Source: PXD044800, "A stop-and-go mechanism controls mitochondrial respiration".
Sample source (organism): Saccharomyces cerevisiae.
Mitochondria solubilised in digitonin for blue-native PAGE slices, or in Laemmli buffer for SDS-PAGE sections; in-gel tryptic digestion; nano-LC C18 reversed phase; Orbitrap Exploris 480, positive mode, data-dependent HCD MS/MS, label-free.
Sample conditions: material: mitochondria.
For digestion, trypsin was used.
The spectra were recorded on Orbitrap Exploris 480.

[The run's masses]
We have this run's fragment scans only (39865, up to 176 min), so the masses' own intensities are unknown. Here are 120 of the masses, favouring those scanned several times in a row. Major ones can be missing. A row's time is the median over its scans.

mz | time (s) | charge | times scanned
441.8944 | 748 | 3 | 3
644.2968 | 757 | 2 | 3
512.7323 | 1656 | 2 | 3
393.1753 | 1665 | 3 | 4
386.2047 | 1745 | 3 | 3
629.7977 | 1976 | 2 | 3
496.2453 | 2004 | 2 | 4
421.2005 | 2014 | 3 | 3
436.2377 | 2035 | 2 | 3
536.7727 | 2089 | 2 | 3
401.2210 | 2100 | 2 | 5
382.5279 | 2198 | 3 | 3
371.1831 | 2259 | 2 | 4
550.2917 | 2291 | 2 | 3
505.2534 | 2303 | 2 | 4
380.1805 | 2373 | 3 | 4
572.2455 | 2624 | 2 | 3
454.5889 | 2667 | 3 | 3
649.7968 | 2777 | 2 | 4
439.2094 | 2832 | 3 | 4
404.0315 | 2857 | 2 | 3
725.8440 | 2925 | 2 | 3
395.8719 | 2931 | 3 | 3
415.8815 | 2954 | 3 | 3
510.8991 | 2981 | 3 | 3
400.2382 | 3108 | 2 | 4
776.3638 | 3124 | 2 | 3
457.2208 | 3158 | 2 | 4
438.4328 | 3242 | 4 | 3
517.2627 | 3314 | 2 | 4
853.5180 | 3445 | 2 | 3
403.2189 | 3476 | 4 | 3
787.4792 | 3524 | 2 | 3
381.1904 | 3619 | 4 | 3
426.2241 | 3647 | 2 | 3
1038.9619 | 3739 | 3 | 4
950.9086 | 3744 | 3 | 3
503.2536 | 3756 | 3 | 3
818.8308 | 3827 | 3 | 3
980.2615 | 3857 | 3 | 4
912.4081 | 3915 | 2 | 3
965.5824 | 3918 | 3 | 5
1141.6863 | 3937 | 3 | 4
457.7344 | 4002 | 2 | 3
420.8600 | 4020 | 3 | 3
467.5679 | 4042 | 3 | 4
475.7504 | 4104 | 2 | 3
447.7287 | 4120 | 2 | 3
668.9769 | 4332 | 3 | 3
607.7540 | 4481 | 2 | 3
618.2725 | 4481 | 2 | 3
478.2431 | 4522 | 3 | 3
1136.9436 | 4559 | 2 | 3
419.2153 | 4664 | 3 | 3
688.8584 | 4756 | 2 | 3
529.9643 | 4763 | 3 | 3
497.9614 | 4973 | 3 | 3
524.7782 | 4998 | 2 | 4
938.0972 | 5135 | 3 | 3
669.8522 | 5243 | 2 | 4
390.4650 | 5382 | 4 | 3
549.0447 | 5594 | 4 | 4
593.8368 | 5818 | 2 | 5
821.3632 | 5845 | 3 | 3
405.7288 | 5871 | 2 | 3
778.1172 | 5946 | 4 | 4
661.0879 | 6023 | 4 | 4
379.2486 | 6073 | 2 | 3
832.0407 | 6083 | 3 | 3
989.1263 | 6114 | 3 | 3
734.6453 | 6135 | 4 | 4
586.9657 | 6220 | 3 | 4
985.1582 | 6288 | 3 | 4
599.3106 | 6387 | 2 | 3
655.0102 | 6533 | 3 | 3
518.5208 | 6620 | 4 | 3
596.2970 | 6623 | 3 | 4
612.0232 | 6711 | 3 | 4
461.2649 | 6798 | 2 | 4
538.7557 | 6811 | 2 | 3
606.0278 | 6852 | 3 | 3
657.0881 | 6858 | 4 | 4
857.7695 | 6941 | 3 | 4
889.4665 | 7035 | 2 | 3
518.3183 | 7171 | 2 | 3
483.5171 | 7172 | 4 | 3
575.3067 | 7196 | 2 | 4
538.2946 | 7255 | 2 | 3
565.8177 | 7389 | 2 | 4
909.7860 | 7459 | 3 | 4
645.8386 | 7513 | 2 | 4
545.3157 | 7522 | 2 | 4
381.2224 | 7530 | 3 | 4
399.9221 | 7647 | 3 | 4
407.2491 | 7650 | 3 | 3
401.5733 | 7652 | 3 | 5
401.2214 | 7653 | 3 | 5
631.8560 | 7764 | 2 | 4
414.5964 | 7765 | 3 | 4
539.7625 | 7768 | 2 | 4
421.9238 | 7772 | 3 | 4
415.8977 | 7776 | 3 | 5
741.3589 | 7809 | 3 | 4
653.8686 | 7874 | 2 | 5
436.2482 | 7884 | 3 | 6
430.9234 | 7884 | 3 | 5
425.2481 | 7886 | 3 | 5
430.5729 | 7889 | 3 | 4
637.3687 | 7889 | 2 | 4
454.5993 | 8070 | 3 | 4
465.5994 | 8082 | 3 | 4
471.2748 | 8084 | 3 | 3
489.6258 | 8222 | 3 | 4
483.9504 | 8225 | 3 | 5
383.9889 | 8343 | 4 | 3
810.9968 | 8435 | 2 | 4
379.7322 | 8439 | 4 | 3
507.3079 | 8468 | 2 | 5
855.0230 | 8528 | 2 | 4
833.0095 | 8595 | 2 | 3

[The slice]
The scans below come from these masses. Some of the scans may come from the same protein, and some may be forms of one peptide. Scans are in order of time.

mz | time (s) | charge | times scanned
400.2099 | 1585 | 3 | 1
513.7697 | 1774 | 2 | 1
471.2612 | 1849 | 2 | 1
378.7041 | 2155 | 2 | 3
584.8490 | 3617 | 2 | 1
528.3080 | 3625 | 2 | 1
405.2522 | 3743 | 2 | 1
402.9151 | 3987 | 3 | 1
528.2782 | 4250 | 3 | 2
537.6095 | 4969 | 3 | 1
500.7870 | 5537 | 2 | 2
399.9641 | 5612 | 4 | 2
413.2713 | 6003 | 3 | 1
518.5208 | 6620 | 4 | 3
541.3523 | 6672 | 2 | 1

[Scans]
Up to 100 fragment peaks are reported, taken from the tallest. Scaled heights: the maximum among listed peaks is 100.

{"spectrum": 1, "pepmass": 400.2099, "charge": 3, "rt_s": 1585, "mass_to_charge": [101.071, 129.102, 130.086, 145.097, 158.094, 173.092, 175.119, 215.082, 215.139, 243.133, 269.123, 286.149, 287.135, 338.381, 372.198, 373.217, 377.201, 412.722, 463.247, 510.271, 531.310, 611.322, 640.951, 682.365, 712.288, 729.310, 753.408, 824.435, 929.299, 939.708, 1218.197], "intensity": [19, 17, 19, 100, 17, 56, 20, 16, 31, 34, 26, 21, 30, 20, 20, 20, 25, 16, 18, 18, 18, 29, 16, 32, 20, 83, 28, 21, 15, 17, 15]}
Sequences that fit:
#1 TATTAAATHTPR 99%
From: Succinate dehydrogenase [ubiquinone] iron-sulfur subunit, mitochondrial (SDH2, P21801)
Assignments: 145.097 (a(2)), 173.092 (b(2)), 682.365 (y(6)), 611.322 (y(5)), 753.408 (y(7)), 377.201 (y(7)++), 824.435 (y(8)), 175.119 (y(1)), 373.217 (y(3)), 510.271 (y(4)), 463.247 (y(9)++), 158.094 (y(1)-NH3), 412.722 (y(8)++)

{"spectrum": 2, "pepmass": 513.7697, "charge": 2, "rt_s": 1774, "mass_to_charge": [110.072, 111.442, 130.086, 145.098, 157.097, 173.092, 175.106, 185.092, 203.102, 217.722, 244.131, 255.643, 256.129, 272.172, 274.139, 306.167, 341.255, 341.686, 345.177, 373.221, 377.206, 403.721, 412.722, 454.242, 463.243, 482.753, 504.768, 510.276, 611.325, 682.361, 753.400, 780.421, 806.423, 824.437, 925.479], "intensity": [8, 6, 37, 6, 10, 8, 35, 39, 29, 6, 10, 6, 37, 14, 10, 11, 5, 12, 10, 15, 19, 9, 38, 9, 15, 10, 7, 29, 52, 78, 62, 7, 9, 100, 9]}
Compared with scan 1, the neutral mass is about 172.08 Da lighter. The peaks in common include that scan's y(4), y(5), y(6), y(7), y(7)++, y(8), y(8)++ and y(9)++.
Sequences that fit:
#1 TTAAATHTPR 99%
From: Succinate dehydrogenase [ubiquinone] iron-sulfur subunit, mitochondrial (SDH2, P21801)
Assignments: 824.437 (y(8)), 682.361 (y(6)), 753.400 (y(7)), 611.325 (y(5)), 185.092 (b(2)-H2O), 412.722 (y(8)++), 256.129 (b(3)-H2O), 175.106 (a(2)), 510.276 (y(4)), 203.102 (b(2)), 377.206 (y(7)++), 373.221 (y(3)), 463.243 (y(9)++), 272.172 (y(2)), 341.686 (y(6)++), 306.167 (y(5)++), 274.139 (b(3)), 345.177 (b(4)), 244.131 (internal-TAA), 403.721 (y(8)-H2O++), 806.423 (y(8)-H2O), 454.242 (y(9)-H2O++), 925.479 (y(9)), 173.092 (internal-TA), 110.072 (immonium H), 504.768 (p-H2O++), 145.098 (internal-TA-CO)

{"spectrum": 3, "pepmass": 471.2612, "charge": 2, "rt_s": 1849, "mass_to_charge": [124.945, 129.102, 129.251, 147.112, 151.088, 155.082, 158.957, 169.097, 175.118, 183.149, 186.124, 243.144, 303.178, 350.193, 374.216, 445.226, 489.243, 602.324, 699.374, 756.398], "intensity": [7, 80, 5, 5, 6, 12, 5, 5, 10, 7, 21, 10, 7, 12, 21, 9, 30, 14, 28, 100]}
Sequences that fit:
#1 GKGPIDAAGR 99%
From: ATP synthase subunit alpha, mitochondrial (ATP1, P07251)
Assignments: 756.398 (y(8)), 489.243 (y(5)), 699.374 (y(7)), 186.124 (b(2)), 374.216 (y(4)), 602.324 (y(6)), 155.082 (internal-GP), 350.193 (y(7)++), 243.144 (b(3)), 175.118 (y(1)), 303.178 (y(3)), 169.097 (b(2)-NH3)

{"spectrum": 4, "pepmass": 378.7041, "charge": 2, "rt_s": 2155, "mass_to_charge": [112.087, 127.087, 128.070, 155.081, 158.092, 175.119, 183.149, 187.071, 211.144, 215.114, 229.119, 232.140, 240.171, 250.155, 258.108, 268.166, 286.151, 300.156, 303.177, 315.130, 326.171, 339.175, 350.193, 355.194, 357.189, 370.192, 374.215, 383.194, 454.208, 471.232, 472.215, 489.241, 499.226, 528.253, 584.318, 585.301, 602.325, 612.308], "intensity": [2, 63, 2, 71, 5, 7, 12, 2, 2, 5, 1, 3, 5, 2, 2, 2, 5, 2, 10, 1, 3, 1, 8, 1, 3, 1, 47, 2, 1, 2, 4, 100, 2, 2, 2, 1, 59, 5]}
Against scan 3, this peptide measures about 185.11 Da lighter. Recurring here: scan 3's y(1), y(3), y(4), y(5), y(6) and y(7)++.
Sequences that fit:
#1 GPIDAAGR 99%
From: ATP synthase subunit alpha, mitochondrial (ATP1, P07251)
Assignments: 489.241 (y(5)), 155.081 (b(2)), 127.087 (a(2)), 602.325 (y(6)), 374.215 (y(4)), 183.149 (internal-PI-CO), 303.177 (y(3)), 350.193 (y(7)++), 175.119 (y(1)), 215.114 (y(2)-NH3), 286.151 (y(3)-NH3), 240.171 (a(3)), 158.092 (y(1)-NH3), 472.215 (y(5)-NH3), 232.140 (y(2)), 326.171 (internal-PID), 357.189 (y(4)-NH3), 268.166 (b(3)), 211.144 (internal-PI), 471.232 (y(5)-H2O), 187.071 (internal-DA), 258.108 (internal-DAA), 112.087 (immonium R-NH3), 300.156 (internal-IDA), 383.194 (b(4)), 584.318 (y(6)-H2O), 250.155 (b(3)-H2O), 315.130 (internal-DAAG), 585.301 (y(6)-NH3), 229.119 (internal-ID), 370.192 (p-NH3++)

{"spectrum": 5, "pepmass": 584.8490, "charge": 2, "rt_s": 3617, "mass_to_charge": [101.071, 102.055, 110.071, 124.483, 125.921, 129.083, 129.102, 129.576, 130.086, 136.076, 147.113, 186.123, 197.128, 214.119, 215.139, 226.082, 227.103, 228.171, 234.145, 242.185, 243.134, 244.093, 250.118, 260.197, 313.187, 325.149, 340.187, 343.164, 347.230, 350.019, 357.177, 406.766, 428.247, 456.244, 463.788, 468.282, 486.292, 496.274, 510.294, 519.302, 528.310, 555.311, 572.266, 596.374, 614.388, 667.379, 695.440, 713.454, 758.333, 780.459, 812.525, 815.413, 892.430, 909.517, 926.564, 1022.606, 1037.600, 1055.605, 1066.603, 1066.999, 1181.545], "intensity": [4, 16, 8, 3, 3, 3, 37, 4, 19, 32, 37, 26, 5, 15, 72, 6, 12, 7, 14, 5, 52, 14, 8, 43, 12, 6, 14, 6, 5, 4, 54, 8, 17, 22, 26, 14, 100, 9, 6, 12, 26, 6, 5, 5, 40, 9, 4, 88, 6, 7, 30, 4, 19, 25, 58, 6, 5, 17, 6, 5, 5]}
Sequences that fit:
#1 LENVVKPEIK 99%
From: ATP synthase subunit 5, mitochondrial (ATP5, P09457)
Assignments: 486.292 (y(4)), 713.454 (y(6)), 215.139 (a(2)), 926.564 (y(8)), 357.177 (b(3)), 243.134 (b(2)), 260.197 (y(2)), 614.388 (y(5)), 147.113 (y(1)), 129.102 (y(1)-H2O), 812.525 (y(7)), 528.310 (y(9)++), 186.123 (internal-NV-CO), 463.788 (y(8)++), 909.517 (b(8)), 456.244 (b(4)), 130.086 (y(1)-NH3), 1055.605 (y(9)), 428.247 (a(4)), 102.055 (immonium E), 214.119 (internal-NV), 468.282 (y(4)-H2O), 244.093 (internal-EN), 340.187 (internal-PEI), 227.103 (internal-PE), 519.302 (y(9)-H2O++), 313.187 (internal-NVV), 406.766 (y(7)++), 228.171 (internal-VK), 780.459 (b(7)), 555.311 (b(5)), 325.149 (internal-ENV-H2O), 226.082 (internal-EN-H2O), 343.164 (internal-ENV), 242.185 (y(2)-H2O), 596.374 (y(5)-H2O), 1037.600 (y(9)-H2O), 695.440 (y(6)-H2O)

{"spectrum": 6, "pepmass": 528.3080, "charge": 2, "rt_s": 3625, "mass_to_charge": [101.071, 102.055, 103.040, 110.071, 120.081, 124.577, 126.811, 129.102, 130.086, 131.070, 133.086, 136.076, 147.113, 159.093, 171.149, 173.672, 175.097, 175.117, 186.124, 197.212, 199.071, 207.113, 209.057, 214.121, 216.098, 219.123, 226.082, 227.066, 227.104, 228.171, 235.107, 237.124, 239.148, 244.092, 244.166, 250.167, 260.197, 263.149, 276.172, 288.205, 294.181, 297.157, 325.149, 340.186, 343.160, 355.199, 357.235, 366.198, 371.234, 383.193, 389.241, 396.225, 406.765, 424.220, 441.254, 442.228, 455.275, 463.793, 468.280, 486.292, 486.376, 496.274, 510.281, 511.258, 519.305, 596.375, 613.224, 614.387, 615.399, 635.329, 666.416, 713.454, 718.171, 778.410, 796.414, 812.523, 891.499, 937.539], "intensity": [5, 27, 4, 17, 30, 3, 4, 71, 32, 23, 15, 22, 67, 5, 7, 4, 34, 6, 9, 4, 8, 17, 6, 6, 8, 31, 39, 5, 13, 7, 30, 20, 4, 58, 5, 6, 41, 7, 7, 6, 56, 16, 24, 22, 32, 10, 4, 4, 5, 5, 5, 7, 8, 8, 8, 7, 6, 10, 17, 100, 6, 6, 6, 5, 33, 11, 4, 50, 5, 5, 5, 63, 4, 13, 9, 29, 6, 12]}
Compared with scan 5, the neutral mass is about 113.08 Da lighter. The peaks in common include that scan's y(1), y(2), y(4), y(5), y(6), y(7) and y(7)++. Moved by the same mass: that scan's b(3) to 244.092 (b(2) here), b(4) to 343.160 (b(3) here), b(5) to 442.228 (b(4) here).
Sequences that fit:
#1 ENVVKPEIK 99%
From: ATP synthase subunit 5, mitochondrial (ATP5, P09457)
Assignments: 486.292 (y(4)), 129.102 (y(1)-H2O), 147.113 (y(1)), 713.454 (y(6)), 244.092 (b(2)), 614.387 (y(5)), 260.197 (y(2)), 226.082 (b(2)-H2O), 519.305 (p-H2O++), 130.086 (y(1)-NH3), 343.160 (b(3)), 812.523 (y(7)), 102.055 (a(1)), 325.149 (b(3)-H2O), 340.186 (internal-PEI), 468.280 (y(4)-H2O), 778.410 (b(7)-H2O), 227.104 (internal-PE), 596.375 (y(5)-H2O), 355.199 (internal-KPE), 796.414 (b(7)), 216.098 (a(2)), 424.220 (b(4)-H2O), 406.765 (y(7)++), 228.171 (internal-VK), 442.228 (b(4)), 455.275 (y(8)-NH3++), 891.499 (b(8)-H2O), 227.066 (b(2)-NH3), 389.241 (y(3)), 357.235 (y(6)++)

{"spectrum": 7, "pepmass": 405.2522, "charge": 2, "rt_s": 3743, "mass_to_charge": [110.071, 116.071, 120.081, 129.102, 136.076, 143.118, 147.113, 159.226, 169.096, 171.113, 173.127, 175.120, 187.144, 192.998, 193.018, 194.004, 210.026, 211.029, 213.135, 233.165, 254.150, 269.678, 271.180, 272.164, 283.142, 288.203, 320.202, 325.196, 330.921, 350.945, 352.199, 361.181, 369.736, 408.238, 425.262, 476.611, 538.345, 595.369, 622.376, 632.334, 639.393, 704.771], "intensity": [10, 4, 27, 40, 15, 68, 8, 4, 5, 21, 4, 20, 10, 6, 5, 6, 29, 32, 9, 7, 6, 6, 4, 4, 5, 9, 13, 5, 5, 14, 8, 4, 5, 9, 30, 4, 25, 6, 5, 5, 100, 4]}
Sequences that fit:
#1 AVTLHLR 99%
From: Saccharopine dehydrogenase [NAD(+), L-lysine-forming] (LYS1, P38998)
Assignments: 639.393 (y(5)), 143.118 (a(2)), 425.262 (y(3)), 538.345 (y(4)), 171.113 (b(2)), 175.120 (y(1)), 320.202 (y(5)++), 110.071 (immonium H), 288.203 (y(2)), 408.238 (y(3)-NH3), 352.199 (internal-TLH), 254.150 (b(3)-H2O), 269.678 (y(4)++), 369.736 (y(6)++), 622.376 (y(5)-NH3), 272.164 (b(3)), 271.180 (y(2)-NH3)

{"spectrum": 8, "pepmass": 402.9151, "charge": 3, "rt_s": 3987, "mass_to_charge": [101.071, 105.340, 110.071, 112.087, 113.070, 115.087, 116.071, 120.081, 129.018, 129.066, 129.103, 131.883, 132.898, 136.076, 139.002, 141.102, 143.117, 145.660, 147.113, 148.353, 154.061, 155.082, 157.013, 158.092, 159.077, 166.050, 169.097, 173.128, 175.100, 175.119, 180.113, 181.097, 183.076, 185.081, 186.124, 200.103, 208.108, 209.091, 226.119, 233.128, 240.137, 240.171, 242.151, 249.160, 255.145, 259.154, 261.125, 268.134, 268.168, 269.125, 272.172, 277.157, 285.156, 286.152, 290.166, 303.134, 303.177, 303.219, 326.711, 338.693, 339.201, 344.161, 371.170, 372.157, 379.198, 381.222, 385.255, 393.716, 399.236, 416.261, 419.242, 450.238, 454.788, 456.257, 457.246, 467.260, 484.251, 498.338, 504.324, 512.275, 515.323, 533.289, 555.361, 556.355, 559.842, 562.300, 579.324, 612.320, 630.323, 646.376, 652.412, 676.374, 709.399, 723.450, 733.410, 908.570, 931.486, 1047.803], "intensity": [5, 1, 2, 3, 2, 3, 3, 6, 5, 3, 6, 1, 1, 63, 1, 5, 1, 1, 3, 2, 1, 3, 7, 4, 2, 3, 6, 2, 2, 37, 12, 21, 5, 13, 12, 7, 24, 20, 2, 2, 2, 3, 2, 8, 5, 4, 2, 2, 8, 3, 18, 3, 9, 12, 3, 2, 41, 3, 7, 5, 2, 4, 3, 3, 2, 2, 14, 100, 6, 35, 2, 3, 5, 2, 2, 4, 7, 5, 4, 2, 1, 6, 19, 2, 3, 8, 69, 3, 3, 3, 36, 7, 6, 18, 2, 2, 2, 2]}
Sequences that fit:
#1 AQVK[+57.0215]APGILPR 90%
From: ATP synthase subunit alpha, mitochondrial (ATP1, P07251)
Assignments: 175.119 (y(1)), 652.412 (y(6)), 555.361 (y(5)), 272.172 (y(2)), 723.450 (y(7)), 385.255 (y(3)), 268.168 (internal-PGI), 200.103 (b(2)), 326.711 (y(6)++), 709.399 (b(7)), 498.338 (y(4)), 454.788 (y(8)++), 255.145 (y(2)-NH3), 183.076 (b(2)-NH3), 101.071 (immonium Q), 158.092 (y(1)-NH3), 467.260 (b(4)-NH3), 504.324 (y(9)++), 112.087 (immonium R-NH3), 559.842 (y(10)-NH3++), 339.201 (internal-APGI), 226.119 (internal-APG), 908.570 (y(8))

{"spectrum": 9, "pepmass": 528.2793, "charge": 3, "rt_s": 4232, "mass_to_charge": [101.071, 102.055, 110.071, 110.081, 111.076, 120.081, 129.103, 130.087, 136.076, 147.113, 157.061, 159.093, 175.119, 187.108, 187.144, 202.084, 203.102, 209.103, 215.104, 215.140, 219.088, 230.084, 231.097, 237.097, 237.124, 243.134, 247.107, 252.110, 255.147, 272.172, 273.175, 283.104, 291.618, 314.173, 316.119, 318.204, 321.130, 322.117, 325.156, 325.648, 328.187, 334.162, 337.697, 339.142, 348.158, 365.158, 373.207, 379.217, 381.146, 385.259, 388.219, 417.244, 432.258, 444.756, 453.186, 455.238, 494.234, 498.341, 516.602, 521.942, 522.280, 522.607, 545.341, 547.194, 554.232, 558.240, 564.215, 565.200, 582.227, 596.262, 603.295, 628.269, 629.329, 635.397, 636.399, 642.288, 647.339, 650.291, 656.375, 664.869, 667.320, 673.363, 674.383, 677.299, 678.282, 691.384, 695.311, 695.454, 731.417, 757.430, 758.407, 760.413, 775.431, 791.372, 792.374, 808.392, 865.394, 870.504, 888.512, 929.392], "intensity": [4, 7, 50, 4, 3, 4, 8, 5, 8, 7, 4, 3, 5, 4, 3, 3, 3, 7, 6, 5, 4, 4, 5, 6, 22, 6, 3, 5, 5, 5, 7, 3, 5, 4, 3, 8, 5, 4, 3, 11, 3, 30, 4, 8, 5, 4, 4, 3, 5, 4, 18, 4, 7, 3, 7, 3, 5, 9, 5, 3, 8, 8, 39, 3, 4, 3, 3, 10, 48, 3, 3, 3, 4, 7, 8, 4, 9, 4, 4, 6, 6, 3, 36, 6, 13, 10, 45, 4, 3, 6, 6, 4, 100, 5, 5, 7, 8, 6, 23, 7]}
Sequences that fit:
#1 SNHNELLTEIREK 99%
From: ATP synthase subunit alpha, mitochondrial (ATP1, P07251)
Assignments: 775.431 (y(6)), 110.071 (immonium H), 582.227 (b(5)), 695.311 (b(6)), 545.341 (y(4)), 674.383 (y(5)), 888.512 (y(7)), 388.219 (y(6)++), 678.282 (b(6)-NH3), 691.384 (y(11)++), 565.200 (b(5)-NH3), 522.607 (p-NH3+++), 522.280 (p-H2O+++), 129.103 (y(1)-H2O), 339.142 (b(3)), 273.175 (y(4)++), 102.055 (immonium E), 432.258 (y(3)), 453.186 (b(4)), 808.392 (b(7)), 147.113 (y(1)), 758.407 (y(6)-NH3), 757.430 (y(6)-H2O), 243.134 (internal-EL), 667.320 (a(6)), 870.504 (y(7)-H2O), 677.299 (b(6)-H2O), 231.097 (internal-TE), 252.110 (internal-NH), 215.140 (internal-LT), 130.087 (y(1)-NH3), 321.130 (b(3)-H2O), 791.372 (b(7)-NH3), 291.618 (b(5)++), 494.234 (internal-HNEL), 348.158 (b(6)++), 554.232 (a(5)), 322.117 (b(3)-NH3), 337.697 (y(5)++), 656.375 (y(5)-H2O), 564.215 (b(5)-H2O), 379.217 (y(6)-H2O++), 202.084 (b(2)), 203.102 (internal-TE-CO), 444.756 (y(7)++), 187.144 (internal-LT-CO), 111.076 (immonium H iso1), 283.104 (b(5)-NH3++)

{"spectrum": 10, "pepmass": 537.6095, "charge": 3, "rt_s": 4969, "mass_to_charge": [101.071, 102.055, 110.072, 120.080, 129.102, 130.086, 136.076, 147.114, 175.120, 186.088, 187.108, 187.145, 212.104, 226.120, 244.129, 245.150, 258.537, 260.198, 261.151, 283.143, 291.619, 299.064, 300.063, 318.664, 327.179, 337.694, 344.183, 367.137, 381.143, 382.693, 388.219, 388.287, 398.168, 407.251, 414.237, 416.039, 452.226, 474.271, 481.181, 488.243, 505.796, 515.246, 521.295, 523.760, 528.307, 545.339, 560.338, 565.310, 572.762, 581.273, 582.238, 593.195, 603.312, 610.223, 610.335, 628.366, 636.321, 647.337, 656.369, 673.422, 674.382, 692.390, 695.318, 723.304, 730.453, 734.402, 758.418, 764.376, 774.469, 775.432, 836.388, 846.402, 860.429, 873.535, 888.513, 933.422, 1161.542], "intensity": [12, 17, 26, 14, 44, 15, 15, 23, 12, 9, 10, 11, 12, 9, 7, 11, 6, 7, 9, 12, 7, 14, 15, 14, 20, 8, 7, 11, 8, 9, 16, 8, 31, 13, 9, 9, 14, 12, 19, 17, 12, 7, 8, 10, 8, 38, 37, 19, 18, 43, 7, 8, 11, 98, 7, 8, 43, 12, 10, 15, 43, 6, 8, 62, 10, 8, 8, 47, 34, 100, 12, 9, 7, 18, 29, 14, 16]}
Against scan 9, this peptide measures about 27.99 Da heavier. Recurring here: that scan's y(1), y(4), y(5), y(5)++, y(6), y(6)++ and y(7). Moved by the same mass: that scan's b(3) to 367.137, b(4) to 481.181, b(5) to 610.223, b(6) to 723.304, b(7) to 836.388.
Sequences that fit:
#1 [+27.9949]-SNHNELLTEIREK 75%
#2 S[+27.9949]NHNELLTEIREK 10%
Positional isomers that this scan does not fully resolve.
From: ATP synthase subunit alpha, mitochondrial (ATP1, P07251)
Assignments for the first candidate: 775.432 (y(6)), 610.223 (b(5)), 723.304 (b(6)), 129.102 (y(1)-H2O), 674.382 (y(5)), 581.273 (b(10)-H2O++), 545.339 (y(4)), 888.513 (y(7)), 110.072 (immonium H), 147.114 (y(1)), 481.181 (b(4)), 102.055 (immonium E), 1161.542 (b(10)-H2O), 388.219 (y(6)++), 130.086 (y(1)-NH3), 836.388 (b(7)), 367.137 (b(3)), 656.369 (y(5)-H2O), 528.307 (y(4)-NH3), 593.195 (b(5)-NH3), 337.694 (y(5)++), 344.183 (internal-LTE)

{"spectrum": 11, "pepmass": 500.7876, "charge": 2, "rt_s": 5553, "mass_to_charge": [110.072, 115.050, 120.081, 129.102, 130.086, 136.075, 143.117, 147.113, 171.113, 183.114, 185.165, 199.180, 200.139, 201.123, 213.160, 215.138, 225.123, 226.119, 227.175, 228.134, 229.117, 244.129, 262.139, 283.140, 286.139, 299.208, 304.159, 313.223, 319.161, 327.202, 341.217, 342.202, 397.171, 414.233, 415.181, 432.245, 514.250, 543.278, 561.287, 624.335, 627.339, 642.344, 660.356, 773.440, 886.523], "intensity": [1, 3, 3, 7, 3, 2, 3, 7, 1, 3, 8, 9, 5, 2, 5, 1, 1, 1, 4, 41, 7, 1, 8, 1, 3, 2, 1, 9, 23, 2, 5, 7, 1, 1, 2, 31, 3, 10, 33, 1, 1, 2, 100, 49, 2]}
Sequences that fit:
#1 GGLIVELGDK 99%
From: ATP synthase subunit 5, mitochondrial (ATP5, P09457)
Assignments: 660.356 (y(6)), 773.440 (y(7)), 228.134 (b(3)), 561.287 (y(5)), 432.245 (y(4)), 319.161 (y(3)), 543.278 (y(5)-H2O), 199.180 (internal-LI-CO), 313.223 (a(4)), 185.165 (internal-IV-CO), 262.139 (y(2)), 129.102 (y(1)-H2O), 229.117 (internal-VE), 147.113 (y(1)), 342.202 (internal-IVE), 213.160 (internal-IV), 200.139 (a(3)), 341.217 (b(4)), 227.175 (internal-LI), 130.086 (y(1)-NH3), 143.117 (internal-GL-CO), 115.050 (b(2)), 286.139 (internal-LGD), 201.123 (internal-VE-CO), 642.344 (y(6)-H2O), 886.523 (y(8)), 415.181 (internal-ELGD), 171.113 (internal-GL), 244.129 (y(2)-H2O), 414.233 (y(4)-H2O)

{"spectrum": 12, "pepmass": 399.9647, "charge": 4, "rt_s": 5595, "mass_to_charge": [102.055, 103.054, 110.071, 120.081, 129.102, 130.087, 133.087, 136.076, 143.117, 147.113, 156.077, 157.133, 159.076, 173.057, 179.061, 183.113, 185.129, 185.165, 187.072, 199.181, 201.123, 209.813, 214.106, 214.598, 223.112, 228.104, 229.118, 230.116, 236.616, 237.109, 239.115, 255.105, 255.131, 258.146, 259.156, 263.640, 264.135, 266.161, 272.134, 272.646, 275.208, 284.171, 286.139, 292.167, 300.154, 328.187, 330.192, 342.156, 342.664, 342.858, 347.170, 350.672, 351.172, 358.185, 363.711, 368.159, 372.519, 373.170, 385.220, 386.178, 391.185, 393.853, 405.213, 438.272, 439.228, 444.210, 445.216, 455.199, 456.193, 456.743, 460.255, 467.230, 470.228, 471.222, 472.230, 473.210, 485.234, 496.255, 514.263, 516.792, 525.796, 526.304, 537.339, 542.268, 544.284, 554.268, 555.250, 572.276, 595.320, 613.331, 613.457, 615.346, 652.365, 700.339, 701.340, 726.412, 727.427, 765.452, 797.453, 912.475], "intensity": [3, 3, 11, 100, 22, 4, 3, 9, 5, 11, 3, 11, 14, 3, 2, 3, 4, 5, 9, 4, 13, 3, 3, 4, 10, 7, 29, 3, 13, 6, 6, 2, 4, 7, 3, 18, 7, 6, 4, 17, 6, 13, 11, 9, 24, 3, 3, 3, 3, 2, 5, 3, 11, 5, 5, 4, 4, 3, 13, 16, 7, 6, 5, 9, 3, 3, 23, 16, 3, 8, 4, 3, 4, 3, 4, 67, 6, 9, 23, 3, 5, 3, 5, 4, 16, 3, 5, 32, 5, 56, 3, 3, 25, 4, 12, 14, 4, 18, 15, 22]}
Sequences that fit:
#1 DRNSVIDAIVETHK 99%
From: ATP synthase subunit 5, mitochondrial (ATP5, P09457)
Assignments: 473.210 (b(4)), 613.331 (y(5)), 572.276 (b(5)), 300.154 (internal-IDA), 445.216 (a(4)), 514.263 (y(4)), 129.102 (y(1)-H2O), 912.475 (y(8)), 455.199 (b(4)-H2O), 544.284 (a(5)), 386.178 (b(3)), 797.453 (y(7)), 726.412 (y(6)), 385.220 (y(3)), 284.171 (y(2)), 110.071 (immonium H), 147.113 (y(1)), 496.255 (y(4)-H2O), 456.743 (y(8)++), 228.104 (b(4)-H2O++), 237.109 (b(4)++), 266.161 (y(2)-H2O), 358.185 (a(3)), 363.711 (y(6)++), 555.250 (b(5)-NH3), 595.320 (y(5)-H2O), 368.159 (internal-ETH), 130.087 (y(1)-NH3), 272.134 (b(2)), 328.187 (internal-VID), 554.268 (b(5)-H2O), 102.055 (immonium E)

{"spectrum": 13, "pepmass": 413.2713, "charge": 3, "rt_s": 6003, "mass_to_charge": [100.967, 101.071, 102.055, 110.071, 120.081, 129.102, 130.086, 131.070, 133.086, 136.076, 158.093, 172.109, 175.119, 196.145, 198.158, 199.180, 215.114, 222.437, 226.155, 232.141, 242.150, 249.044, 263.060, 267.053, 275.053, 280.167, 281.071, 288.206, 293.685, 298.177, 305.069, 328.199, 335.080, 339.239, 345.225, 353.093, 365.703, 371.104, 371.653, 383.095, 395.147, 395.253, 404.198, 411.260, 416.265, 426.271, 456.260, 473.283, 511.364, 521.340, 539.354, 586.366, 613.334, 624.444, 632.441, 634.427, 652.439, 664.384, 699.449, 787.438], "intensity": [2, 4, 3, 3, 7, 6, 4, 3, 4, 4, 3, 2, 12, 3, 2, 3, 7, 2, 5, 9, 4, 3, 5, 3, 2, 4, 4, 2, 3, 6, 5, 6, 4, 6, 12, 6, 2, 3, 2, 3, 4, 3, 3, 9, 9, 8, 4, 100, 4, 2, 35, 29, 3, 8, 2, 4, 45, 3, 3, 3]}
Sequences that fit:
#1 KPTVLIIGALGR 99%
From: Saccharopine dehydrogenase [NAD(+), L-lysine-forming] (LYS1, P38998)
Assignments: 473.283 (y(5)), 652.439 (b(6)), 539.354 (b(5)), 586.366 (y(6)), 345.225 (y(3)), 175.119 (y(1)), 416.265 (y(4)), 232.141 (y(2)), 411.260 (internal-PTVL), 624.444 (a(6)), 426.271 (b(4)), 215.114 (y(2)-NH3), 328.199 (y(3)-NH3), 298.177 (internal-PTV), 226.155 (b(2)), 634.427 (b(6)-H2O), 511.364 (a(5)), 280.167 (internal-PTV-H2O), 242.150 (internal-IGA), 456.260 (y(5)-NH3), 699.449 (y(7)), 158.093 (y(1)-NH3), 293.685 (y(6)++), 521.340 (b(5)-H2O), 198.158 (a(2))

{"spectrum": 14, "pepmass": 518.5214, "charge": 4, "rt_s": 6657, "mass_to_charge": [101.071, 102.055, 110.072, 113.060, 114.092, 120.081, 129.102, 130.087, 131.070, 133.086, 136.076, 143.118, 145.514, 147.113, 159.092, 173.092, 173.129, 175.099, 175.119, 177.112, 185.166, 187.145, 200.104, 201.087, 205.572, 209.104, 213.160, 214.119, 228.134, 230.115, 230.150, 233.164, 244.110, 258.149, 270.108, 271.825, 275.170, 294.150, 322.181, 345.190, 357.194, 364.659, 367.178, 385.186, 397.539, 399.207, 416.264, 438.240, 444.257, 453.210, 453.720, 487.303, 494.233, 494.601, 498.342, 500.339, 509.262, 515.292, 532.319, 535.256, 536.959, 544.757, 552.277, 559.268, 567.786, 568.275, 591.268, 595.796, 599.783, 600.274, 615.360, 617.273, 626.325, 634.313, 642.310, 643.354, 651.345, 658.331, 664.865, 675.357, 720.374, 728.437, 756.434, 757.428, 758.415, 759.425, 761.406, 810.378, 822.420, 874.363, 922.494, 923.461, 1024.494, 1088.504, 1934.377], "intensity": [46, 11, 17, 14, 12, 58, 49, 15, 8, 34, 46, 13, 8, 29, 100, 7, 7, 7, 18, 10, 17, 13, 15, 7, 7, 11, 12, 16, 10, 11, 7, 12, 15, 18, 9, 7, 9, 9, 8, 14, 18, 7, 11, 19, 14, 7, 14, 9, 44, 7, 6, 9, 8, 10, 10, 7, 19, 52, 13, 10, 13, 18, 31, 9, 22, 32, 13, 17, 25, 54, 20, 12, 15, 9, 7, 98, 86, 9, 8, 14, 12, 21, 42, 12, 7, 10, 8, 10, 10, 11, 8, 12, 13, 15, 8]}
Sequences that fit:
#1 RSTVAQLVQTLEQHDAM[+15.9949]K 99%
From: ATP synthase subunit alpha, mitochondrial (ATP1, P07251)
Assignments: 643.354 (b(6)), 600.274 (y(10)-NH3++), 515.292 (b(5)), 129.102 (y(1)-H2O), 101.071 (immonium Q), 444.257 (b(4)), 756.434 (b(7)), 147.113 (y(1)), 599.783 (y(10)-H2O++), 728.437 (a(7)), 615.360 (a(6)), 258.149 (b(5)++), 544.757 (y(9)++), 110.072 (immonium H), 214.119 (b(4)-NH3++), 130.087 (y(1)-NH3), 626.325 (b(6)-NH3), 1088.504 (y(9)), 416.264 (a(4)), 345.190 (b(3)), 617.273 (y(5)), 923.461 (y(8)-CH4SO), 102.055 (immonium E), 874.363 (y(7)), 810.378 (y(7)-CH4SO), 658.331 (y(11)++), 487.303 (a(5)), 294.150 (y(2)), 494.233 (y(8)++), 322.181 (b(6)++), 364.659 (y(6)-NH3++), 230.150 (y(2)-CH4SO)

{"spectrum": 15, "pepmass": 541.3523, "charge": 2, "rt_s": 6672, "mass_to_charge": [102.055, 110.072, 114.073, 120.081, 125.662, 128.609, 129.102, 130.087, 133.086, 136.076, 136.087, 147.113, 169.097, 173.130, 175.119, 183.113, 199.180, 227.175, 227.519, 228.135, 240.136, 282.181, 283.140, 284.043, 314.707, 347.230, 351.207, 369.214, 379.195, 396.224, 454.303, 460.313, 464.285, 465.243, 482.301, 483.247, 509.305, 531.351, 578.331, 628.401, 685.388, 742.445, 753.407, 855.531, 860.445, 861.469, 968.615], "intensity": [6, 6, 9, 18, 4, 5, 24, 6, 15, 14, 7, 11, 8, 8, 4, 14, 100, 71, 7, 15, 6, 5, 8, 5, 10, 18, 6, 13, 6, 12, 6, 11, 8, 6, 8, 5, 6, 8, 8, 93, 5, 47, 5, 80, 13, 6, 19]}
Sequences that fit:
#1 LLLNPALSLK 99%
From: ATP synthase subunit 5, mitochondrial (ATP5, P09457)
Assignments: 199.180 (a(2)), 628.401 (y(6)), 855.531 (y(8)), 227.175 (b(2)), 742.445 (y(7)), 129.102 (y(1)-H2O), 968.615 (y(9)), 347.230 (y(3)), 228.135 (internal-LN), 369.214 (internal-PALS), 396.224 (internal-LNPA), 460.313 (y(4)), 147.113 (y(1)), 314.707 (y(6)++), 283.140 (internal-NPA), 531.351 (y(5)), 482.301 (internal-PALSL), 169.097 (internal-PA), 130.087 (y(1)-NH3), 454.303 (b(4)), 282.181 (internal-PAL)

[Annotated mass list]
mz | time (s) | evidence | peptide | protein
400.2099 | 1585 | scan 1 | TATTAAATHTPR | SDH2
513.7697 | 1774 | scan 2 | TTAAATHTPR | SDH2
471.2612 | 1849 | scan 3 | GKGPIDAAGR | ATP1
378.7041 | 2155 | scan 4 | GPIDAAGR | ATP1
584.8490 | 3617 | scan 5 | LENVVKPEIK | ATP5
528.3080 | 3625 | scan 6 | ENVVKPEIK | ATP5
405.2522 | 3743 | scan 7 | AVTLHLR | LYS1
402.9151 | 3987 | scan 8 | AQVK[+57.0215]APGILPR | ATP1
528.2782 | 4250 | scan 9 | SNHNELLTEIREK | ATP1
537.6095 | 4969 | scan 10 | [+27.9949]-SNHNELLTEIREK (site uncertain) | ATP1
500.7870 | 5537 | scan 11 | GGLIVELGDK | ATP5
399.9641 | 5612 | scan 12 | DRNSVIDAIVETHK | ATP5
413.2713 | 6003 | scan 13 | KPTVLIIGALGR | LYS1
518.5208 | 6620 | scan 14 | RSTVAQLVQTLEQHDAM[+15.9949]K | ATP1
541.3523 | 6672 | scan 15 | LLLNPALSLK | ATP5

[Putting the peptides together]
- Scans 1 and 2: 2 peptides of Succinate dehydrogenase [ubiquinone] iron-sulfur subunit, mitochondrial (SDH2, P21801). These scans cover residues 21-32 of its 266 residues.
- Scans 3, 4, 8, 9, 10 and 14: 5 peptides of ATP synthase subunit alpha, mitochondrial (ATP1, P07251). These scans cover residues 154-163, 166-176, 247-264 and 511-523 of its 545 residues.
- Scans 5, 6, 11, 12 and 15: 5 peptides of ATP synthase subunit 5, mitochondrial (ATP5, P09457). These scans cover residues 73-96 and 172-191 of its 212 residues.
- Scans 7 and 13: 2 peptides of Saccharopine dehydrogenase [NAD(+), L-lysine-forming] (LYS1, P38998). These scans cover residues 3-9 and 193-204 of its 373 residues.